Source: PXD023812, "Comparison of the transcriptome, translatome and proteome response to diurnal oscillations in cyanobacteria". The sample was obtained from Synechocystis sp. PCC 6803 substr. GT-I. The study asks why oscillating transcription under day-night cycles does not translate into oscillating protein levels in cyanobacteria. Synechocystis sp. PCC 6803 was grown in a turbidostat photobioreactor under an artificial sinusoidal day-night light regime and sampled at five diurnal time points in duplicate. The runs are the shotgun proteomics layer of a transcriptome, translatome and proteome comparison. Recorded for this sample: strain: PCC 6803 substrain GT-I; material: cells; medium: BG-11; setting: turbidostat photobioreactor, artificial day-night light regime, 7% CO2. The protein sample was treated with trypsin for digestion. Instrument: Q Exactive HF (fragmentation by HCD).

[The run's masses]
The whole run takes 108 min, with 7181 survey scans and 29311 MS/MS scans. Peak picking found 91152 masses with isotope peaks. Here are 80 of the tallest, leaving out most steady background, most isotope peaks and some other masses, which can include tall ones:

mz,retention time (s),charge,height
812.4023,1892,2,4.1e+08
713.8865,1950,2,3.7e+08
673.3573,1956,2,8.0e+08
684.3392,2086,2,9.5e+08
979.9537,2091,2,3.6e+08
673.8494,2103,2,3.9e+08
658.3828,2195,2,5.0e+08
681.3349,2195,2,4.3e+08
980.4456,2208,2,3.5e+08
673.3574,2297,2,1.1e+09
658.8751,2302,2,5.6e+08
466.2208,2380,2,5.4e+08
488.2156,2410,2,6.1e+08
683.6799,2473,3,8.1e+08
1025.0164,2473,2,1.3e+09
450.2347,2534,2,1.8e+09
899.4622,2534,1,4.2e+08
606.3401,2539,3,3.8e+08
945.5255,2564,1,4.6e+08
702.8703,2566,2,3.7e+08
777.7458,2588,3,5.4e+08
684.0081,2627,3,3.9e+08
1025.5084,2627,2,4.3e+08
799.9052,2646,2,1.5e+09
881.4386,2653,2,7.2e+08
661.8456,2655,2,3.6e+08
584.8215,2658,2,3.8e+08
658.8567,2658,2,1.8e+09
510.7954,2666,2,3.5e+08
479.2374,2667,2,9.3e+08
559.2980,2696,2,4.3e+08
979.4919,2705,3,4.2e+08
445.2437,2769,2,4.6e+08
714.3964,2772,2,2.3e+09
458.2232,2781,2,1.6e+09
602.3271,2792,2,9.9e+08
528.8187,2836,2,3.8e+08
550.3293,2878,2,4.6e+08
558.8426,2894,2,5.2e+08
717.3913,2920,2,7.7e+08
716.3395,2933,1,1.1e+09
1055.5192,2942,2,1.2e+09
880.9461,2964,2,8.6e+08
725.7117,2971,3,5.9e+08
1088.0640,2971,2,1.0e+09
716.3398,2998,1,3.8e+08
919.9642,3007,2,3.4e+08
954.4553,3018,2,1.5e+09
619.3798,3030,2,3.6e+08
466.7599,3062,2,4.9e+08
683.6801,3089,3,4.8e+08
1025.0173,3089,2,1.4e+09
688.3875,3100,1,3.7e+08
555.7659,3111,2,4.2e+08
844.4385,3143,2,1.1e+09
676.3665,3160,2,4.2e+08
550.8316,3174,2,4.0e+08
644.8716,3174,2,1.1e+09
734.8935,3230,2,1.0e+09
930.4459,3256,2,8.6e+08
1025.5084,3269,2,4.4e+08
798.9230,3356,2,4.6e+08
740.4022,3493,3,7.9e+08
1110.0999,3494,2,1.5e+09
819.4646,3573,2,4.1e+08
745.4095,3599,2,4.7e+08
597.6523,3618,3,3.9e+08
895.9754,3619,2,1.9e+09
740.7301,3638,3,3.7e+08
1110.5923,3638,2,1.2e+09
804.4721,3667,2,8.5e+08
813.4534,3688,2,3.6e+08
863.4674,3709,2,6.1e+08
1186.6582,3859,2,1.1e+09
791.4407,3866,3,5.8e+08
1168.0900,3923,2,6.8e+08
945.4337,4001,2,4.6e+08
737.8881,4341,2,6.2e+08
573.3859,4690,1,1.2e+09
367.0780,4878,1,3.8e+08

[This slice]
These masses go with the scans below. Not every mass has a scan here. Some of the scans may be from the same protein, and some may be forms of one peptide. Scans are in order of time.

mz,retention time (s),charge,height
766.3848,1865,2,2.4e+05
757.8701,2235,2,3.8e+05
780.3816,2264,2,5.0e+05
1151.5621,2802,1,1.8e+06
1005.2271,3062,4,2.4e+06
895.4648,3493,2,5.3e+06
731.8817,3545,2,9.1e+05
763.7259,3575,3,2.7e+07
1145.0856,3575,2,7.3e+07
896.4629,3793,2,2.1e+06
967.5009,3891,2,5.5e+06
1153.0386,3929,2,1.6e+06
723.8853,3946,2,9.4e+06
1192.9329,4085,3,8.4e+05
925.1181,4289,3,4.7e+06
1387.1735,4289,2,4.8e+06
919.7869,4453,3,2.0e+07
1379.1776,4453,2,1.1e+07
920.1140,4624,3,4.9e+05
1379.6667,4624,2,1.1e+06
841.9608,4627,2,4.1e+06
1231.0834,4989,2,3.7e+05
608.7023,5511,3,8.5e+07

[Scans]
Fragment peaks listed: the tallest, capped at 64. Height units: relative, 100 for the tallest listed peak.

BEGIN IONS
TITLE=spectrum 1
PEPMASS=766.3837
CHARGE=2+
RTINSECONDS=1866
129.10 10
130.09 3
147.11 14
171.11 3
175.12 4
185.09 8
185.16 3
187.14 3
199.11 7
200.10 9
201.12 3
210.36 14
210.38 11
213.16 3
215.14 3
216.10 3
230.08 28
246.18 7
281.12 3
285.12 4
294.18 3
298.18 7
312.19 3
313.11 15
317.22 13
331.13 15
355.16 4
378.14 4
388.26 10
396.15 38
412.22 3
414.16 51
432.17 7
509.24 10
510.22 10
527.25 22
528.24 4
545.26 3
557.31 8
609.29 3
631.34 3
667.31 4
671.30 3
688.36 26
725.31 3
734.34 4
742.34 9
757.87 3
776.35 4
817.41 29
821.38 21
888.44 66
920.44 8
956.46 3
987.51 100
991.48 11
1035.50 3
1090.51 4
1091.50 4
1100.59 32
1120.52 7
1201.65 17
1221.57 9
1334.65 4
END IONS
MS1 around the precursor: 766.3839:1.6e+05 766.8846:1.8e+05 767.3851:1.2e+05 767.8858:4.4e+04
Putative peptide: DNTTIVAEGNEAAVK
ID confidence: almost certain, 99%
Annotated peaks: 129.10 y1-H2O, 130.09 y1-NH3, 147.11 y1, 171.11 int. VA, 185.16 int. IV-CO, 187.14 int. TI-CO, 213.16 int. IV, 215.14 int. TI, 216.10 int. NT, 230.08 b2, 246.18 y2, 313.11 b3-H2O, 317.22 y3, 331.13 b3, 388.26 y4, 414.16 b4-H2O, 432.17 b4, 527.25 b5-H2O, 545.26 b5, 631.34 y6, 688.36 y7, 757.87 prec-NH3++, 817.41 y8, 888.44 y9, 987.51 y10, 1100.59 y11, 1201.65 y12

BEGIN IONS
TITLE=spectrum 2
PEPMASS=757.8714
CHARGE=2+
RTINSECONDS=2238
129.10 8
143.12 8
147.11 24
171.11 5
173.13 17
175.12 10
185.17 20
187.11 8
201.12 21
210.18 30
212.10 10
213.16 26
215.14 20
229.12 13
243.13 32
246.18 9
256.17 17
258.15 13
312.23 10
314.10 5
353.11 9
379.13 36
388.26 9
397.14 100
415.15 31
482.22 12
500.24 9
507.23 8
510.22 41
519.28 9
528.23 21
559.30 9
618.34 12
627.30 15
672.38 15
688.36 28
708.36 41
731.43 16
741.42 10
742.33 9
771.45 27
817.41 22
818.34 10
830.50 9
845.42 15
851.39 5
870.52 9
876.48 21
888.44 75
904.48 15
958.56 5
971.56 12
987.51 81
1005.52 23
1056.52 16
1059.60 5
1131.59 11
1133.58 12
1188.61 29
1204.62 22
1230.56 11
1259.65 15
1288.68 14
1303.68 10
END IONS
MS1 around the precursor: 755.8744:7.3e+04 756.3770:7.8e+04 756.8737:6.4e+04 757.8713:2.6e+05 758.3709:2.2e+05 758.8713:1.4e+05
Against scan 1, this peptide measures about 17.02 Da lighter. The peaks in common include that scan's y1, y2, y4, y7, y8, y9 and y10. Moved by the same mass: that scan's b3 to 314.10, b4 to 415.15, b5 to 528.23.
Putative peptide: DN(-nh3)TTIVAEGNEAAVK
ID confidence: more likely than not, 70%
Other possibilities: anything else - less likely, 30%
Annotated peaks: 129.10 y1-H2O, 147.11 y1, 246.18 y2, 314.10 b3, 388.26 y4, 397.14 b4-H2O, 415.15 b4, 500.24 a5, 510.22 b5-H2O, 528.23 b5, 627.30 b6, 688.36 y7, 817.41 y8, 888.44 y9, 987.51 y10

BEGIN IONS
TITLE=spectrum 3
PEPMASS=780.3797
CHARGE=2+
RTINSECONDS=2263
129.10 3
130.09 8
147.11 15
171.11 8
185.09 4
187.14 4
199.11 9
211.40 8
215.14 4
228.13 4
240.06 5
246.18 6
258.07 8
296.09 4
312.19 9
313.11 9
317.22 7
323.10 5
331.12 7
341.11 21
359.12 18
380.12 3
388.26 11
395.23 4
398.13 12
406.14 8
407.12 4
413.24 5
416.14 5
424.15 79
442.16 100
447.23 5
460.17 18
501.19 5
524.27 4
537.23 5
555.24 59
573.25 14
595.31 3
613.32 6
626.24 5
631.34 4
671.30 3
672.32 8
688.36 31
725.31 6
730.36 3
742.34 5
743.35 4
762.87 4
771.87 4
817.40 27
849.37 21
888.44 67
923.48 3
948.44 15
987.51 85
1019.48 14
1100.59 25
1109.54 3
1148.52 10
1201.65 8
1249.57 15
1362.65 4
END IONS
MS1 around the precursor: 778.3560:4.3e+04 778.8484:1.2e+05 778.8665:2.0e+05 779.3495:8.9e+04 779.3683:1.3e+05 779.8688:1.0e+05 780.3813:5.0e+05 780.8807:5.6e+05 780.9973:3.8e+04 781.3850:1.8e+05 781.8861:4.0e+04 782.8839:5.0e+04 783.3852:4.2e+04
Relative to scan 1, the neutral mass is about 27.99 Da heavier. The peaks in common include scan 1's y4, y6, y7, y8, y9, y10, y11 and y12. Moved by the same mass: that scan's b2 to 258.07, b3 to 359.12, b4 to 460.17, b5 to 573.25.
Putative peptide: (fo)-DNTTIVAEGNEAAVK
ID confidence: highly likely, 85%
Other possibilities: anything else - less likely, 15%
Annotated peaks: 129.10 y1-H2O, 130.09 y1-NH3, 147.11 y1, 171.11 int. VA, 187.14 int. TI-CO, 215.14 int. TI, 240.06 b2-H2O, 246.18 y2, 258.07 b2, 317.22 y3, 331.12 a3, 341.11 b3-H2O, 359.12 b3, 388.26 y4, 413.24 int. IVAE, 442.16 b4-H2O, 460.17 b4, 555.24 b5-H2O, 573.25 b5, 631.34 y6, 672.32 b6, 688.36 y7, 743.35 b7, 771.87 prec-NH3++, 817.40 y8, 888.44 y9, 987.51 y10, 1100.59 y11, 1201.65 y12

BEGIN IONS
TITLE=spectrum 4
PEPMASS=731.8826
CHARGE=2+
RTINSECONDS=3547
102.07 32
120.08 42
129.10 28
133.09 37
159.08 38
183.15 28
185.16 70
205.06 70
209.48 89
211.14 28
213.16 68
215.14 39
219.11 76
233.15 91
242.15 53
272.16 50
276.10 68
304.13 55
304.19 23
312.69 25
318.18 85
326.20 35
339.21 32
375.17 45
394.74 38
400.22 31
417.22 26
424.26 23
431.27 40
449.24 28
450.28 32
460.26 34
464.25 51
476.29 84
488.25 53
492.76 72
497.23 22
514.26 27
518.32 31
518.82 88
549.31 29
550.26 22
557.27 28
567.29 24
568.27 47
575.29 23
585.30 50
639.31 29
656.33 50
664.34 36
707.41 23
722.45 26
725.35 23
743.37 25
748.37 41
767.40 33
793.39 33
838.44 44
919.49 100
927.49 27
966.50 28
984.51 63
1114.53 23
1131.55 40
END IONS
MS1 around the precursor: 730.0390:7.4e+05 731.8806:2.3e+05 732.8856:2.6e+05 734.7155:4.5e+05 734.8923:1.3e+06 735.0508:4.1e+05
Putative peptide: SALQNAASIAGM(ox)VLT
ID confidence: almost certain, 99%
Annotated peaks: 159.08 b2, 215.14 y2-H2O, 233.15 y2, 242.15 int. IAG, 272.16 b3, 276.10 int. AGM(ox), 304.13 int. GM(ox)V, 375.17 int. AGM(ox)V, 400.22 b4, 417.22 int. GM(ox)VL, 497.23 b5-NH3, 514.26 b5, 567.29 b6-H2O, 568.27 b6-NH3, 585.30 b6, 639.31 b7-NH3, 656.33 b7, 725.35 b8-H2O, 743.37 b8, 838.44 b9-H2O, 927.49 b10, 966.50 b11-H2O, 984.51 b11, 1114.53 b12-NH3, 1131.55 b12

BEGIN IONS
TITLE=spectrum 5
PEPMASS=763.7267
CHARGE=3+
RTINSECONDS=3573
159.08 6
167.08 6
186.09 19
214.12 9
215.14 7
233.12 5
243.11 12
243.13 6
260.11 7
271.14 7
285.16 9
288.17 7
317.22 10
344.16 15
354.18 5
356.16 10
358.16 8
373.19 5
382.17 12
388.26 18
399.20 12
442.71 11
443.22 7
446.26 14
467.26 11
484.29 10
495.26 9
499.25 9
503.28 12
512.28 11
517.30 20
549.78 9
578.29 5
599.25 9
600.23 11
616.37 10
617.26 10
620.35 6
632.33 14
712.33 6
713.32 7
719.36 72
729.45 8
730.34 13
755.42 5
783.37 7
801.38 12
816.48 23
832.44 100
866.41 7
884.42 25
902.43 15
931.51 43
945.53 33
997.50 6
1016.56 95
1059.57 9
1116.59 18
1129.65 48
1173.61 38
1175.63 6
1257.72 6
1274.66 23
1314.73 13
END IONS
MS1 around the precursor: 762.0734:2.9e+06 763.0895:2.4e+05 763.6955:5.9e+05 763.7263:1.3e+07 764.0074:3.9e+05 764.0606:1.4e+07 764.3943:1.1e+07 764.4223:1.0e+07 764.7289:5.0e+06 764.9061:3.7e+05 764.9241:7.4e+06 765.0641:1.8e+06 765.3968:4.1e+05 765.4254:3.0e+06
Putative peptide: QMLEDIATLTGGQVISEDAGLK
ID confidence: almost certain, 99%
Annotated peaks: 159.08 int. TG, 186.09 int. GQ, 215.14 int. TL, 243.11 int. GGQ, 243.13 int. LE, 260.11 b2, 285.16 int. GQV, 317.22 y3, 344.16 int. TGGQ, 356.16 b3-NH3, 358.16 int. LED, 373.19 b3, 388.26 y4, 503.28 y5, 599.25 b5-H2O, 600.23 b5-NH3, 617.26 b5, 632.33 y6, 712.33 b6-H2O, 713.32 b6-NH3, 719.36 y7, 730.34 b6, 783.37 b7-H2O, 801.38 b7, 832.44 y8, 884.42 b8-H2O, 902.43 b8, 931.51 y9, 997.50 b9-H2O, 1059.57 y10, 1116.59 y11, 1173.61 y12, 1274.66 y13

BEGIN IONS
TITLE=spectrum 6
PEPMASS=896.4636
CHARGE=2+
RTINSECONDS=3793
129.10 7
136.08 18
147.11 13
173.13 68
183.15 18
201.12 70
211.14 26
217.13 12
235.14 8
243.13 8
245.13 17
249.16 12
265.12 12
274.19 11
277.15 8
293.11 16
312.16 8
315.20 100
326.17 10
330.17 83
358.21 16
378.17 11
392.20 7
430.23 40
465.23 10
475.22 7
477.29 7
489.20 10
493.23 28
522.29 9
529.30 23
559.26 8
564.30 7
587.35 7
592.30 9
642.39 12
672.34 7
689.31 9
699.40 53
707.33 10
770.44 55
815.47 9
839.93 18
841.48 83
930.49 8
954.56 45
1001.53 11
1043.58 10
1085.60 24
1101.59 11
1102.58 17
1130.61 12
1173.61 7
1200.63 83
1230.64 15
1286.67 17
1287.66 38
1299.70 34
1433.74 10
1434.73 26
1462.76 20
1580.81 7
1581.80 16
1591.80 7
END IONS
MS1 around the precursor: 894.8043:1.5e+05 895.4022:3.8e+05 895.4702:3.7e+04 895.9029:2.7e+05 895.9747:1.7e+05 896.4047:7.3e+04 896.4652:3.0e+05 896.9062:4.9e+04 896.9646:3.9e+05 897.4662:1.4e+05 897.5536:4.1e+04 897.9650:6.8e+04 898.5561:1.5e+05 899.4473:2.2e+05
Putative peptide: SLEYVDMLAAGIVDPAK
ID confidence: almost certain, 99%
Annotated peaks: 129.10 y1-H2O, 136.08 imm Y, 147.11 y1, 173.13 a2, 201.12 b2, 243.13 int. LE, 265.12 int. EY-CO, 293.11 int. EY, 312.16 b3-H2O, 315.20 y3, 330.17 b3, 378.17 int. YVD, 430.23 y4, 465.23 a4, 475.22 b4-H2O, 493.23 b4, 529.30 y5, 564.30 a5, 592.30 b5, 642.39 y6, 689.31 b6-H2O, 699.40 y7, 707.33 b6, 770.44 y8, 841.48 y9, 954.56 y10, 1085.60 y11, 1200.63 y12, 1299.70 y13, 1462.76 y14, 1591.80 y15

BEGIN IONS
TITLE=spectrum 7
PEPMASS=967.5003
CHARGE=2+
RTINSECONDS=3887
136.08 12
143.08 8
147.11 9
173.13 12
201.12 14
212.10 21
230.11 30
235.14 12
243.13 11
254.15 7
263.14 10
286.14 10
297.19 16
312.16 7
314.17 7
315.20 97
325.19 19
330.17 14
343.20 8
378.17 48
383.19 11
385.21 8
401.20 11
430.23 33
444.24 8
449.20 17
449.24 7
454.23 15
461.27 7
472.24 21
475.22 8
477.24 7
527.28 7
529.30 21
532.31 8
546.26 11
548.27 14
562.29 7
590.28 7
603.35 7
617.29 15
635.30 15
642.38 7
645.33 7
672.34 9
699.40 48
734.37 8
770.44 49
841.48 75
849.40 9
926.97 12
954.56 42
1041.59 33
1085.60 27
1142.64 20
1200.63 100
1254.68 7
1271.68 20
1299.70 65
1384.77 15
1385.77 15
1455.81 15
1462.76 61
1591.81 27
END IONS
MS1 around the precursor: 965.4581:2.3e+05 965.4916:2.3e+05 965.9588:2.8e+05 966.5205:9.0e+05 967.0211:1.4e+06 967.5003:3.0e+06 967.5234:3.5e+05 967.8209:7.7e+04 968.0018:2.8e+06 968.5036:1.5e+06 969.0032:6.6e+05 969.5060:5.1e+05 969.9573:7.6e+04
Against scan 6, the neutral mass is about 142.07 Da heavier. Shared peaks include scan 6's y8, y9, y10, y11, y12, y13, y14 and y15. Shifted by that mass: that scan's b2 to 343.20 (b4 here), b3 to 472.24 (b5 here), b4 to 635.30 (b6 here), b5 to 734.37 (b7 here), b6 to 849.40 (b8 here).
Putative peptide: AASLEYVDMLAAGIVDPAK
ID confidence: almost certain, 99%
Annotated peaks: 136.08 imm Y, 143.08 b2, 147.11 y1, 201.12 y2-NH3, 212.10 b3-H2O, 230.11 b3, 235.14 int. YV-CO, 243.13 int. LE, 263.14 int. YV, 297.19 y3-H2O, 312.16 int. VDP, 315.20 y3, 325.19 b4-H2O, 330.17 int. SLE, 343.20 b4, 378.17 int. YVD, 383.19 int. VDPA, 385.21 int. GIVD, 401.20 int. ASLE, 430.23 y4, 444.24 a5, 454.23 b5-H2O, 472.24 b5, 529.30 y5, 617.29 b6-H2O, 635.30 b6, 642.38 y6, 699.40 y7, 734.37 b7, 770.44 y8, 841.48 y9, 849.40 b8, 954.56 y10, 1085.60 y11, 1200.63 y12, 1299.70 y13, 1462.76 y14, 1591.81 y15

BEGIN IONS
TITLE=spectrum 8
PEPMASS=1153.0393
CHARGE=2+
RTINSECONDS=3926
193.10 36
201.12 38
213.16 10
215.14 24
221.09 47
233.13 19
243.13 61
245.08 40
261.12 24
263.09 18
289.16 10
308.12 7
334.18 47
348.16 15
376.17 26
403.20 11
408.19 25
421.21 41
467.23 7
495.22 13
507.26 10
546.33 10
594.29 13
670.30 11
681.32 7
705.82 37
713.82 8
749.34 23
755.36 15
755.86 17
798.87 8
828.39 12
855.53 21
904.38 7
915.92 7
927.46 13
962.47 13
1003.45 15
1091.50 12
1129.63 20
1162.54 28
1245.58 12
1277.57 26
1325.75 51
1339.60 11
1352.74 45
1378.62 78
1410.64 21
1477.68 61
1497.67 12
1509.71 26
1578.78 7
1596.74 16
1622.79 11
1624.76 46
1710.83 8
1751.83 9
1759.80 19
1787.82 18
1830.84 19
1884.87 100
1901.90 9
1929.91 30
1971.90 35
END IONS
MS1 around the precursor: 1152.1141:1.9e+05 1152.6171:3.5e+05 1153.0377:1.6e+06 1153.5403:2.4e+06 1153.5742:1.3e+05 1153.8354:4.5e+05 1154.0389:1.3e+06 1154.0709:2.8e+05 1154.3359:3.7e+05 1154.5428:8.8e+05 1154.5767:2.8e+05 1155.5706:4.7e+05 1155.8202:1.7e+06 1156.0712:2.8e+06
Putative peptide: GYISPYFVTDAERMEAVLED
ID confidence: almost certain, 99%
Annotated peaks: 193.10 a2, 201.12 int. IS, 213.16 int. VL, 215.14 int. LE-CO, 221.09 b2, 233.13 int. PY-CO, 243.13 int. LE, 245.08 y2-H2O, 261.12 int. PY, 263.09 y2, 334.18 b3, 348.16 int. SPY, 376.17 y3, 403.20 b4-H2O, 408.19 int. PYF, 421.21 b4, 495.22 int. SPYF, 507.26 int. PYFV, 681.32 b6, 828.39 b7, 915.92 b16++, 927.46 b8, 962.47 y8, 1091.50 y9, 1162.54 y10, 1277.57 y11, 1378.62 y12, 1477.68 y13, 1624.76 y14, 1759.80 b15, 1787.82 y15, 1830.84 b16, 1884.87 y16, 1901.90 a17, 1929.91 b17, 1971.90 y17

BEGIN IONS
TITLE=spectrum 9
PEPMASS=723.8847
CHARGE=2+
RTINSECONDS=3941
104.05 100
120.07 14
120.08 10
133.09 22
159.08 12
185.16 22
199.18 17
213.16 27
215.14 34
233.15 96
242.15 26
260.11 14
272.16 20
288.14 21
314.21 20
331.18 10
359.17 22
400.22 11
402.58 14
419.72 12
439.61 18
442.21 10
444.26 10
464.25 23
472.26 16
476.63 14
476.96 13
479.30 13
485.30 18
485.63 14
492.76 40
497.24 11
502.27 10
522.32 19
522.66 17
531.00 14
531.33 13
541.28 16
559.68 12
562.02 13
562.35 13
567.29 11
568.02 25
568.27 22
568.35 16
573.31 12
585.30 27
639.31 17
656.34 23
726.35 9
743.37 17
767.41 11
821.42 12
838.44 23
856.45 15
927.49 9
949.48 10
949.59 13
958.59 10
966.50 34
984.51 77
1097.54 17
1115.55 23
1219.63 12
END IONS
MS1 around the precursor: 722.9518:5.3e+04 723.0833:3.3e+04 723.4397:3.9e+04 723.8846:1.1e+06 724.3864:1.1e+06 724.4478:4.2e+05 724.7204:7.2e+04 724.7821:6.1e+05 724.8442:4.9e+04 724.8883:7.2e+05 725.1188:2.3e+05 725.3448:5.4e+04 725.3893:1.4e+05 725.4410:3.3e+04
Against scan 4, the neutral mass is about 16.00 Da lighter. Shared peaks include that scan's b3, b4, b6, b7, b8, b10, b11 and y2. Moved by the same mass: scan 4's b12 to 1115.55.
Putative peptide: SALQNAASIAGMVLT
ID confidence: almost certain, 99%
Annotated peaks: 104.05 imm M, 120.07 y1, 159.08 b2, 185.16 int. VL-CO, 213.16 int. VL, 215.14 y2-H2O, 233.15 y2, 242.15 int. LQ, 260.11 int. AGM, 272.16 b3, 288.14 int. GMV, 314.21 y3-H2O, 359.17 int. AGMV, 400.22 b4, 497.24 b5-NH3, 502.27 y5-H2O, 567.29 b6-H2O, 568.27 b6-NH3, 573.31 y6-H2O, 585.30 b6, 639.31 b7-NH3, 656.34 b7, 726.35 b8-NH3, 743.37 b8, 838.44 b9-H2O, 856.45 b9, 927.49 b10, 966.50 b11-H2O, 984.51 b11, 1097.54 b12-H2O, 1115.55 b12

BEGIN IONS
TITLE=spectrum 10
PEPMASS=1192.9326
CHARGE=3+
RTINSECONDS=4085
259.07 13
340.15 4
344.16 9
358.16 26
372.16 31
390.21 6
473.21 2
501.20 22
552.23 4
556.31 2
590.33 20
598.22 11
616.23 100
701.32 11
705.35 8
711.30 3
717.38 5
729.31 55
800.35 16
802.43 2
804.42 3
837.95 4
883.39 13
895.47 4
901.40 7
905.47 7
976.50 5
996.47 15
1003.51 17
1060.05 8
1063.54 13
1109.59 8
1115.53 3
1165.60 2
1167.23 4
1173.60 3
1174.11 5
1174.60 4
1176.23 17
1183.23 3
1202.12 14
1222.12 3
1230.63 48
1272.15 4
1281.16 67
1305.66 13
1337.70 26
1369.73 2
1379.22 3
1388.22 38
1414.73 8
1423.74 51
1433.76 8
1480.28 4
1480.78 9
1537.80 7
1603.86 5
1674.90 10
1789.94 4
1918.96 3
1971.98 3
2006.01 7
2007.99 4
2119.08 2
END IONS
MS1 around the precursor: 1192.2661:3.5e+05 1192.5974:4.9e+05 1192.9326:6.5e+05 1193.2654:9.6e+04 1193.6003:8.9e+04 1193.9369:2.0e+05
Putative peptide: Q(deam)MLEDIATLTGGQVISEDAGLKLESATVDSLGSAR
ID confidence: more likely than not, 75%
Other possibilities: QMLEDIATLTGGQVISEDAGLKLESATVDSLGSAR at M+1 - less likely, 15%
A deamidated peptide is hard to tell from a heavier isotope of the unmodified one.
Annotated peaks (first sequence): 340.15 int. LED-H2O, 358.16 int. LED, 390.21 y4, 590.33 y6, 705.35 y7, 717.38 y14++, 802.43 y16++, 804.42 y8, 837.95 y17++, 895.47 y18++, 905.47 y9, 976.50 y10, 1003.51 y20++, 1060.05 y21++, 1063.54 y11, 1109.59 y22++, 1202.12 y24++, 1222.12 y25-NH3++, 1230.63 y25++, 1272.15 y26-H2O++, 1281.16 y26++, 1305.66 y13, 1337.70 y27++, 1379.22 y28-H2O++, 1388.22 y28++, 1414.73 y29-H2O++, 1423.74 y29++, 1433.76 y14, 1480.28 y30++, 1480.78 y30++ iso1, 1537.80 y31++, 1603.86 y16, 1674.90 y17, 1789.94 y18, 1918.96 y19, 2006.01 y20, 2119.08 y21

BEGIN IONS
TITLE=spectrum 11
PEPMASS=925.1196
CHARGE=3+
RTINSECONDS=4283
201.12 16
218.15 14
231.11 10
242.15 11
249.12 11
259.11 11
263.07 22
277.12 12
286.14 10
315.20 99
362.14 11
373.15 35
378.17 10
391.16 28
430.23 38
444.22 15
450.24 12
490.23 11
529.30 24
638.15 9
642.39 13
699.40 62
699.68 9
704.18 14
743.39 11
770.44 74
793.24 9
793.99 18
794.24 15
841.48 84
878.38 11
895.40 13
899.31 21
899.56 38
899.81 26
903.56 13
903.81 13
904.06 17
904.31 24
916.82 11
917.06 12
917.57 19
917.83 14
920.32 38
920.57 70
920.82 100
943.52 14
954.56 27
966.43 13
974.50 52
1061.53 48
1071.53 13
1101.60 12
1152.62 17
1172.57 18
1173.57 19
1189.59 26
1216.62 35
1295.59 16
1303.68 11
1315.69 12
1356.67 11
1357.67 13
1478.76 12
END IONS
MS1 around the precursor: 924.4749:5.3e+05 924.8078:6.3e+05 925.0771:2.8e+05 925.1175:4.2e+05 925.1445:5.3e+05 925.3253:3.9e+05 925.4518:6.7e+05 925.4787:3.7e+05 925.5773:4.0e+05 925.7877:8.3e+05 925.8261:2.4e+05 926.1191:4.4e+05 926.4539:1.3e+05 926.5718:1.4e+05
Relative to scan 7, this peptide measures about 839.35 Da heavier. Recurring here: that scan's y3, y4, y5, y6, y7, y8, y9 and y10.
Putative peptide: EFNVGYNAASLEYVDM(ox)LAAGIVDPAK
ID confidence: almost certain, 99%
Annotated peaks: 201.12 y2-NH3, 218.15 y2, 242.15 int. AGI, 249.12 a2, 259.11 b2-H2O, 263.07 int. DM(ox), 277.12 b2, 315.20 y3, 362.14 int. VDM(ox), 373.15 b3-H2O, 378.17 int. YVD, 391.16 b3, 430.23 y4, 490.23 b4, 529.30 y5, 642.39 y6, 699.40 y7, 770.44 y8, 841.48 y9, 895.40 b8, 954.56 y10, 966.43 b9, 1101.60 y11, 1152.62 y12-CH4SO, 1216.62 y12, 1295.59 b12, 1315.69 y13, 1478.76 y14

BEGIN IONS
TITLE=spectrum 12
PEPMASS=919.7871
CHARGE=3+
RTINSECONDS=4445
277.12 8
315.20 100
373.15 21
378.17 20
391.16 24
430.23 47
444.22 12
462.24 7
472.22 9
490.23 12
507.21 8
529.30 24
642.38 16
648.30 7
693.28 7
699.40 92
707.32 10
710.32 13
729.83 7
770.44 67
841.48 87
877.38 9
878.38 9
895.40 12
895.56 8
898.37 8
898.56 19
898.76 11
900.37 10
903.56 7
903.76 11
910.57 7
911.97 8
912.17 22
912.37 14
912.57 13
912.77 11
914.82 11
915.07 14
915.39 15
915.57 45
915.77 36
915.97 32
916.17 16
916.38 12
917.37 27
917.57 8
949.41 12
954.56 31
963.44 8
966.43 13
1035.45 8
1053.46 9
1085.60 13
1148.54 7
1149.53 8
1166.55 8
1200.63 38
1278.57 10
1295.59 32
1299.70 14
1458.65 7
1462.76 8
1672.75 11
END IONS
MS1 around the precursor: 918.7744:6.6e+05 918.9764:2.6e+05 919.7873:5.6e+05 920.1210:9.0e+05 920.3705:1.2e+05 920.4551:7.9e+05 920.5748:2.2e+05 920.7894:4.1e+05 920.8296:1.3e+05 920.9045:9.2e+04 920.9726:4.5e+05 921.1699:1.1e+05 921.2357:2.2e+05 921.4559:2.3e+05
Compared with scan 11, the neutral mass is about 16.00 Da lighter. Shared peaks include scan 11's y3, y4, y5, y6, y7, y8, y9 and y10. Shifted by that mass: that scan's y11 to 1085.60, y12 to 1200.63, y13 to 1299.70, y14 to 1462.76.
Putative peptide: EFNVGYNAASLEYVDMLAAGIVDPAK
ID confidence: almost certain, 99%
Annotated peaks: 277.12 b2, 315.20 y3, 373.15 b3-H2O, 378.17 int. YVD, 391.16 b3, 430.23 y4, 462.24 a4, 472.22 b4-H2O, 490.23 b4, 507.21 int. EYVD, 529.30 y5, 642.38 y6, 693.28 b6-NH3, 699.40 y7, 710.32 b6, 770.44 y8, 841.48 y9, 877.38 b8-H2O, 878.38 b8-NH3, 895.40 b8, 949.41 b9-NH3, 954.56 y10, 966.43 b9, 1035.45 b10-H2O, 1053.46 b10, 1085.60 y11, 1148.54 b11-H2O, 1149.53 b11-NH3, 1166.55 b11, 1200.63 y12, 1278.57 b12-NH3, 1295.59 b12, 1299.70 y13, 1458.65 b13, 1462.76 y14, 1672.75 b15

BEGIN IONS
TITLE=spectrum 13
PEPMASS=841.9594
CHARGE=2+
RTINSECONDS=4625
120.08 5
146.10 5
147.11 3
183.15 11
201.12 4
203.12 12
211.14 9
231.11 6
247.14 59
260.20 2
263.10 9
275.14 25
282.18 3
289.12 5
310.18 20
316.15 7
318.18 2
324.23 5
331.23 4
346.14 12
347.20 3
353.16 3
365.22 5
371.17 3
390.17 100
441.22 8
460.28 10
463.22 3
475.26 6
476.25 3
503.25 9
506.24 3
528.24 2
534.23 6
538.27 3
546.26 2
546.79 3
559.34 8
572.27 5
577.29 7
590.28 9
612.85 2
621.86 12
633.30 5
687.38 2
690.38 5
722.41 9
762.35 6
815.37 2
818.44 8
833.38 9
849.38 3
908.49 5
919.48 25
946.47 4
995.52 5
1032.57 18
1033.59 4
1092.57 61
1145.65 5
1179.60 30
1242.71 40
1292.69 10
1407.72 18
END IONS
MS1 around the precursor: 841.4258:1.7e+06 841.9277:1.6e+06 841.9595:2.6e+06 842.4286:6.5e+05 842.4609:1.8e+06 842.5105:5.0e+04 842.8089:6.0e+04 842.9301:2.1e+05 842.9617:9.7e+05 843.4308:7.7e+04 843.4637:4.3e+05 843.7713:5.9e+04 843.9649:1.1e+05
Putative peptide: (pyro)-QVVMPLLTQITETAR
ID confidence: almost certain, 99%
Annotated peaks: 282.18 a3, 310.18 b3, 324.23 int. PLL, 347.20 y3, 441.22 b4, 476.25 y4, 538.27 b5, 577.29 y5, 612.85 y11-H2O++, 621.86 y11++, 687.38 y12++, 690.38 y6, 818.44 y7, 919.48 y8, 1032.57 y9, 1145.65 y10, 1242.71 y11

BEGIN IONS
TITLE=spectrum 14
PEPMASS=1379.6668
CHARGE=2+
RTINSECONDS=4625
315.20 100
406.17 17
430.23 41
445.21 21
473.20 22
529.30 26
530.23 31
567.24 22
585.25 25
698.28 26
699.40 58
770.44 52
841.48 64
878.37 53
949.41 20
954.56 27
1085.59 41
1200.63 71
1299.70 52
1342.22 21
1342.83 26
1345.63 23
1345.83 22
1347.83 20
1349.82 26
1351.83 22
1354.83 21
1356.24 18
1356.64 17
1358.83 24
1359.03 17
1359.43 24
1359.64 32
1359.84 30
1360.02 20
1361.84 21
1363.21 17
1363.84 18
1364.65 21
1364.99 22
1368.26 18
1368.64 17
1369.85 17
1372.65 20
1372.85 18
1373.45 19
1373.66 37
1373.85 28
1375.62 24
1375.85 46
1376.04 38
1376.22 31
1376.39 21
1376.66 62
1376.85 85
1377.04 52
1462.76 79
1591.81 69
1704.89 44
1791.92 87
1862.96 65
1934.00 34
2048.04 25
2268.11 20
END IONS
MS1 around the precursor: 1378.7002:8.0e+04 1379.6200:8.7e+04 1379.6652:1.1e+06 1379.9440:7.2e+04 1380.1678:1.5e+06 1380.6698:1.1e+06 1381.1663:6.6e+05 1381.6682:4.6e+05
Compared with scan 12, the neutral mass is about 0.98 Da heavier. Shared peaks include scan 12's y7, y8, y9, y10, y11, y12, y13 and y14.
Putative peptide: EFN(deam)VGYNAASLEYVDMLAAGIVDPAK
ID confidence: highly likely, 95%
Annotated peaks: 315.20 y3, 406.17 int. GYNA, 430.23 y4, 473.20 b4-H2O, 529.30 y5, 530.23 b5-H2O, 699.40 y7, 770.44 y8, 841.48 y9, 878.37 b8-H2O, 949.41 b9-H2O, 954.56 y10, 1085.59 y11, 1200.63 y12, 1299.70 y13, 1462.76 y14, 1591.81 y15, 1704.89 y16, 1791.92 y17, 1862.96 y18, 1934.00 y19, 2048.04 y20, 2268.11 y22

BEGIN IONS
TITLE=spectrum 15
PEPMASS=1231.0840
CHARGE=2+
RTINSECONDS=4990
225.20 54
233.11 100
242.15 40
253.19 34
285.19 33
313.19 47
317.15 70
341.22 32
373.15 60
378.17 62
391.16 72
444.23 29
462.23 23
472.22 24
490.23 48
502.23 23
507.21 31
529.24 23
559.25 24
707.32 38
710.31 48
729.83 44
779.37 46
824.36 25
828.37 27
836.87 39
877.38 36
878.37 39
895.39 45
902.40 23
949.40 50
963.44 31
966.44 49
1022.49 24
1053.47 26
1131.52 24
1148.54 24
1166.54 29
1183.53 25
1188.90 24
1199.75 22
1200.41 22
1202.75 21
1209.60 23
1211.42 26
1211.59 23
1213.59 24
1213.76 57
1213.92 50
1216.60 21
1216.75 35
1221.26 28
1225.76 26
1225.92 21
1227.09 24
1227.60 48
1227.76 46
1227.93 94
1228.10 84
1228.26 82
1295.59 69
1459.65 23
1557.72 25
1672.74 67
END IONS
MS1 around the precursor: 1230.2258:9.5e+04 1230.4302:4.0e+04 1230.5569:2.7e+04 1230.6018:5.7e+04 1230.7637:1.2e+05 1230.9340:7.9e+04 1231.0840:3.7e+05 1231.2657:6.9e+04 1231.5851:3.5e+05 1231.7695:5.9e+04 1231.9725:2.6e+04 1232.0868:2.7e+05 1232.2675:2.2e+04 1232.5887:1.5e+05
Relative to scan 12, this peptide measures about 296.19 Da lighter. Shared peaks include that scan's b4, b6, b8, b9, b10, b11, b12 and b15. Shifted by that mass: that scan's y5 to 233.11 (y2 here).
Putative peptide: EFNVGYNAASLEYVDMLAAGIVD
ID confidence: almost certain, 99%
Annotated peaks: 233.11 y2, 242.15 int. AGI, 313.19 int. LAAG, 341.22 int. AGIV, 373.15 b3-H2O, 378.17 int. YVD, 391.16 b3, 462.23 a4, 472.22 b4-H2O, 490.23 b4, 507.21 int. EYVD, 529.24 b5-H2O, 710.31 b6, 824.36 b7, 877.38 b8-H2O, 878.37 b8-NH3, 895.39 b8, 949.40 b9-NH3, 966.44 b9, 1053.47 b10, 1148.54 b11-H2O, 1166.54 b11, 1295.59 b12, 1557.72 b14, 1672.74 b15

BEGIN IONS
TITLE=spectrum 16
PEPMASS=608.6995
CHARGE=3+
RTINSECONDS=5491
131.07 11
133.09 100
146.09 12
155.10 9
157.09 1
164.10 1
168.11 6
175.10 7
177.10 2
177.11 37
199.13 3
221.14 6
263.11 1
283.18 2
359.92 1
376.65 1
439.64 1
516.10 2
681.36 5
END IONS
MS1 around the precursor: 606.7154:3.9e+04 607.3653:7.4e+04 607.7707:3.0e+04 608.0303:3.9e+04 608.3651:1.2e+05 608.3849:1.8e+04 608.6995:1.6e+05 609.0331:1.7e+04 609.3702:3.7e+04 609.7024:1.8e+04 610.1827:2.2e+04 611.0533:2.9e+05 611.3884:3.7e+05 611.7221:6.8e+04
Putative peptide: none found

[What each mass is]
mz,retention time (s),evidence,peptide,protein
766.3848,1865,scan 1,DNTTIVAEGNEAAVK,groEL1
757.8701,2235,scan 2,DN(-nh3)TTIVAEGNEAAVK (uncertain),"groEL1, if the peptide is right"
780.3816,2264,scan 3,(fo)-DNTTIVAEGNEAAVK,groEL1
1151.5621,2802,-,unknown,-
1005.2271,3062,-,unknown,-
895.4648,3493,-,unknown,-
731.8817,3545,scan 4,SALQNAASIAGM(ox)VLT,groEL1 (or a close relative)
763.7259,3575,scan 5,QMLEDIATLTGGQVISEDAGLK,groEL1
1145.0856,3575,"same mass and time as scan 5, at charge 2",QMLEDIATLTGGQVISEDAGLK,groEL1
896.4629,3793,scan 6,SLEYVDMLAAGIVDPAK,groEL1
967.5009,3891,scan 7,AASLEYVDMLAAGIVDPAK,groEL1
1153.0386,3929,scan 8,GYISPYFVTDAERMEAVLED,groEL1
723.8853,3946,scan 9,SALQNAASIAGMVLT,groEL1 (or a close relative)
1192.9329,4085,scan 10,Q(deam)MLEDIATLTGGQVISEDAGLKLESATVDSLGSAR (uncertain),groEL1
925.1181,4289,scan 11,EFNVGYNAASLEYVDM(ox)LAAGIVDPAK,groEL1
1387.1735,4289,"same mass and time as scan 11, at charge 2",EFNVGYNAASLEYVDM(ox)LAAGIVDPAK,groEL1
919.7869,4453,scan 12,EFNVGYNAASLEYVDMLAAGIVDPAK,groEL1
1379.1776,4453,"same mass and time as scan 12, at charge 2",EFNVGYNAASLEYVDMLAAGIVDPAK,groEL1
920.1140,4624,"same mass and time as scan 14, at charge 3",EFN(deam)VGYNAASLEYVDMLAAGIVDPAK,groEL1
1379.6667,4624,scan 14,EFN(deam)VGYNAASLEYVDMLAAGIVDPAK,groEL1
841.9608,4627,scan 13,(pyro)-QVVMPLLTQITETAR,aroE
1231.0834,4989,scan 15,EFNVGYNAASLEYVDMLAAGIVD,groEL1
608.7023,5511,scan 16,"likely an ethoxylated polymer, in a series 44.026 Da apart in neutral mass",-

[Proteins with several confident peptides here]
- Scans 1, 3, 4, 5, 6, 7, 8, 9, 10, 11, 12, 14 and 15: 9 peptides of Chaperonin GroEL 1 (groEL1, Q05972). These scans cover residues 197-216, 286-320, 327-341, 473-498 and 502-516 of its 541 residues. 1 of the peptides could also come from a close relative. Scan 2 may belong here too.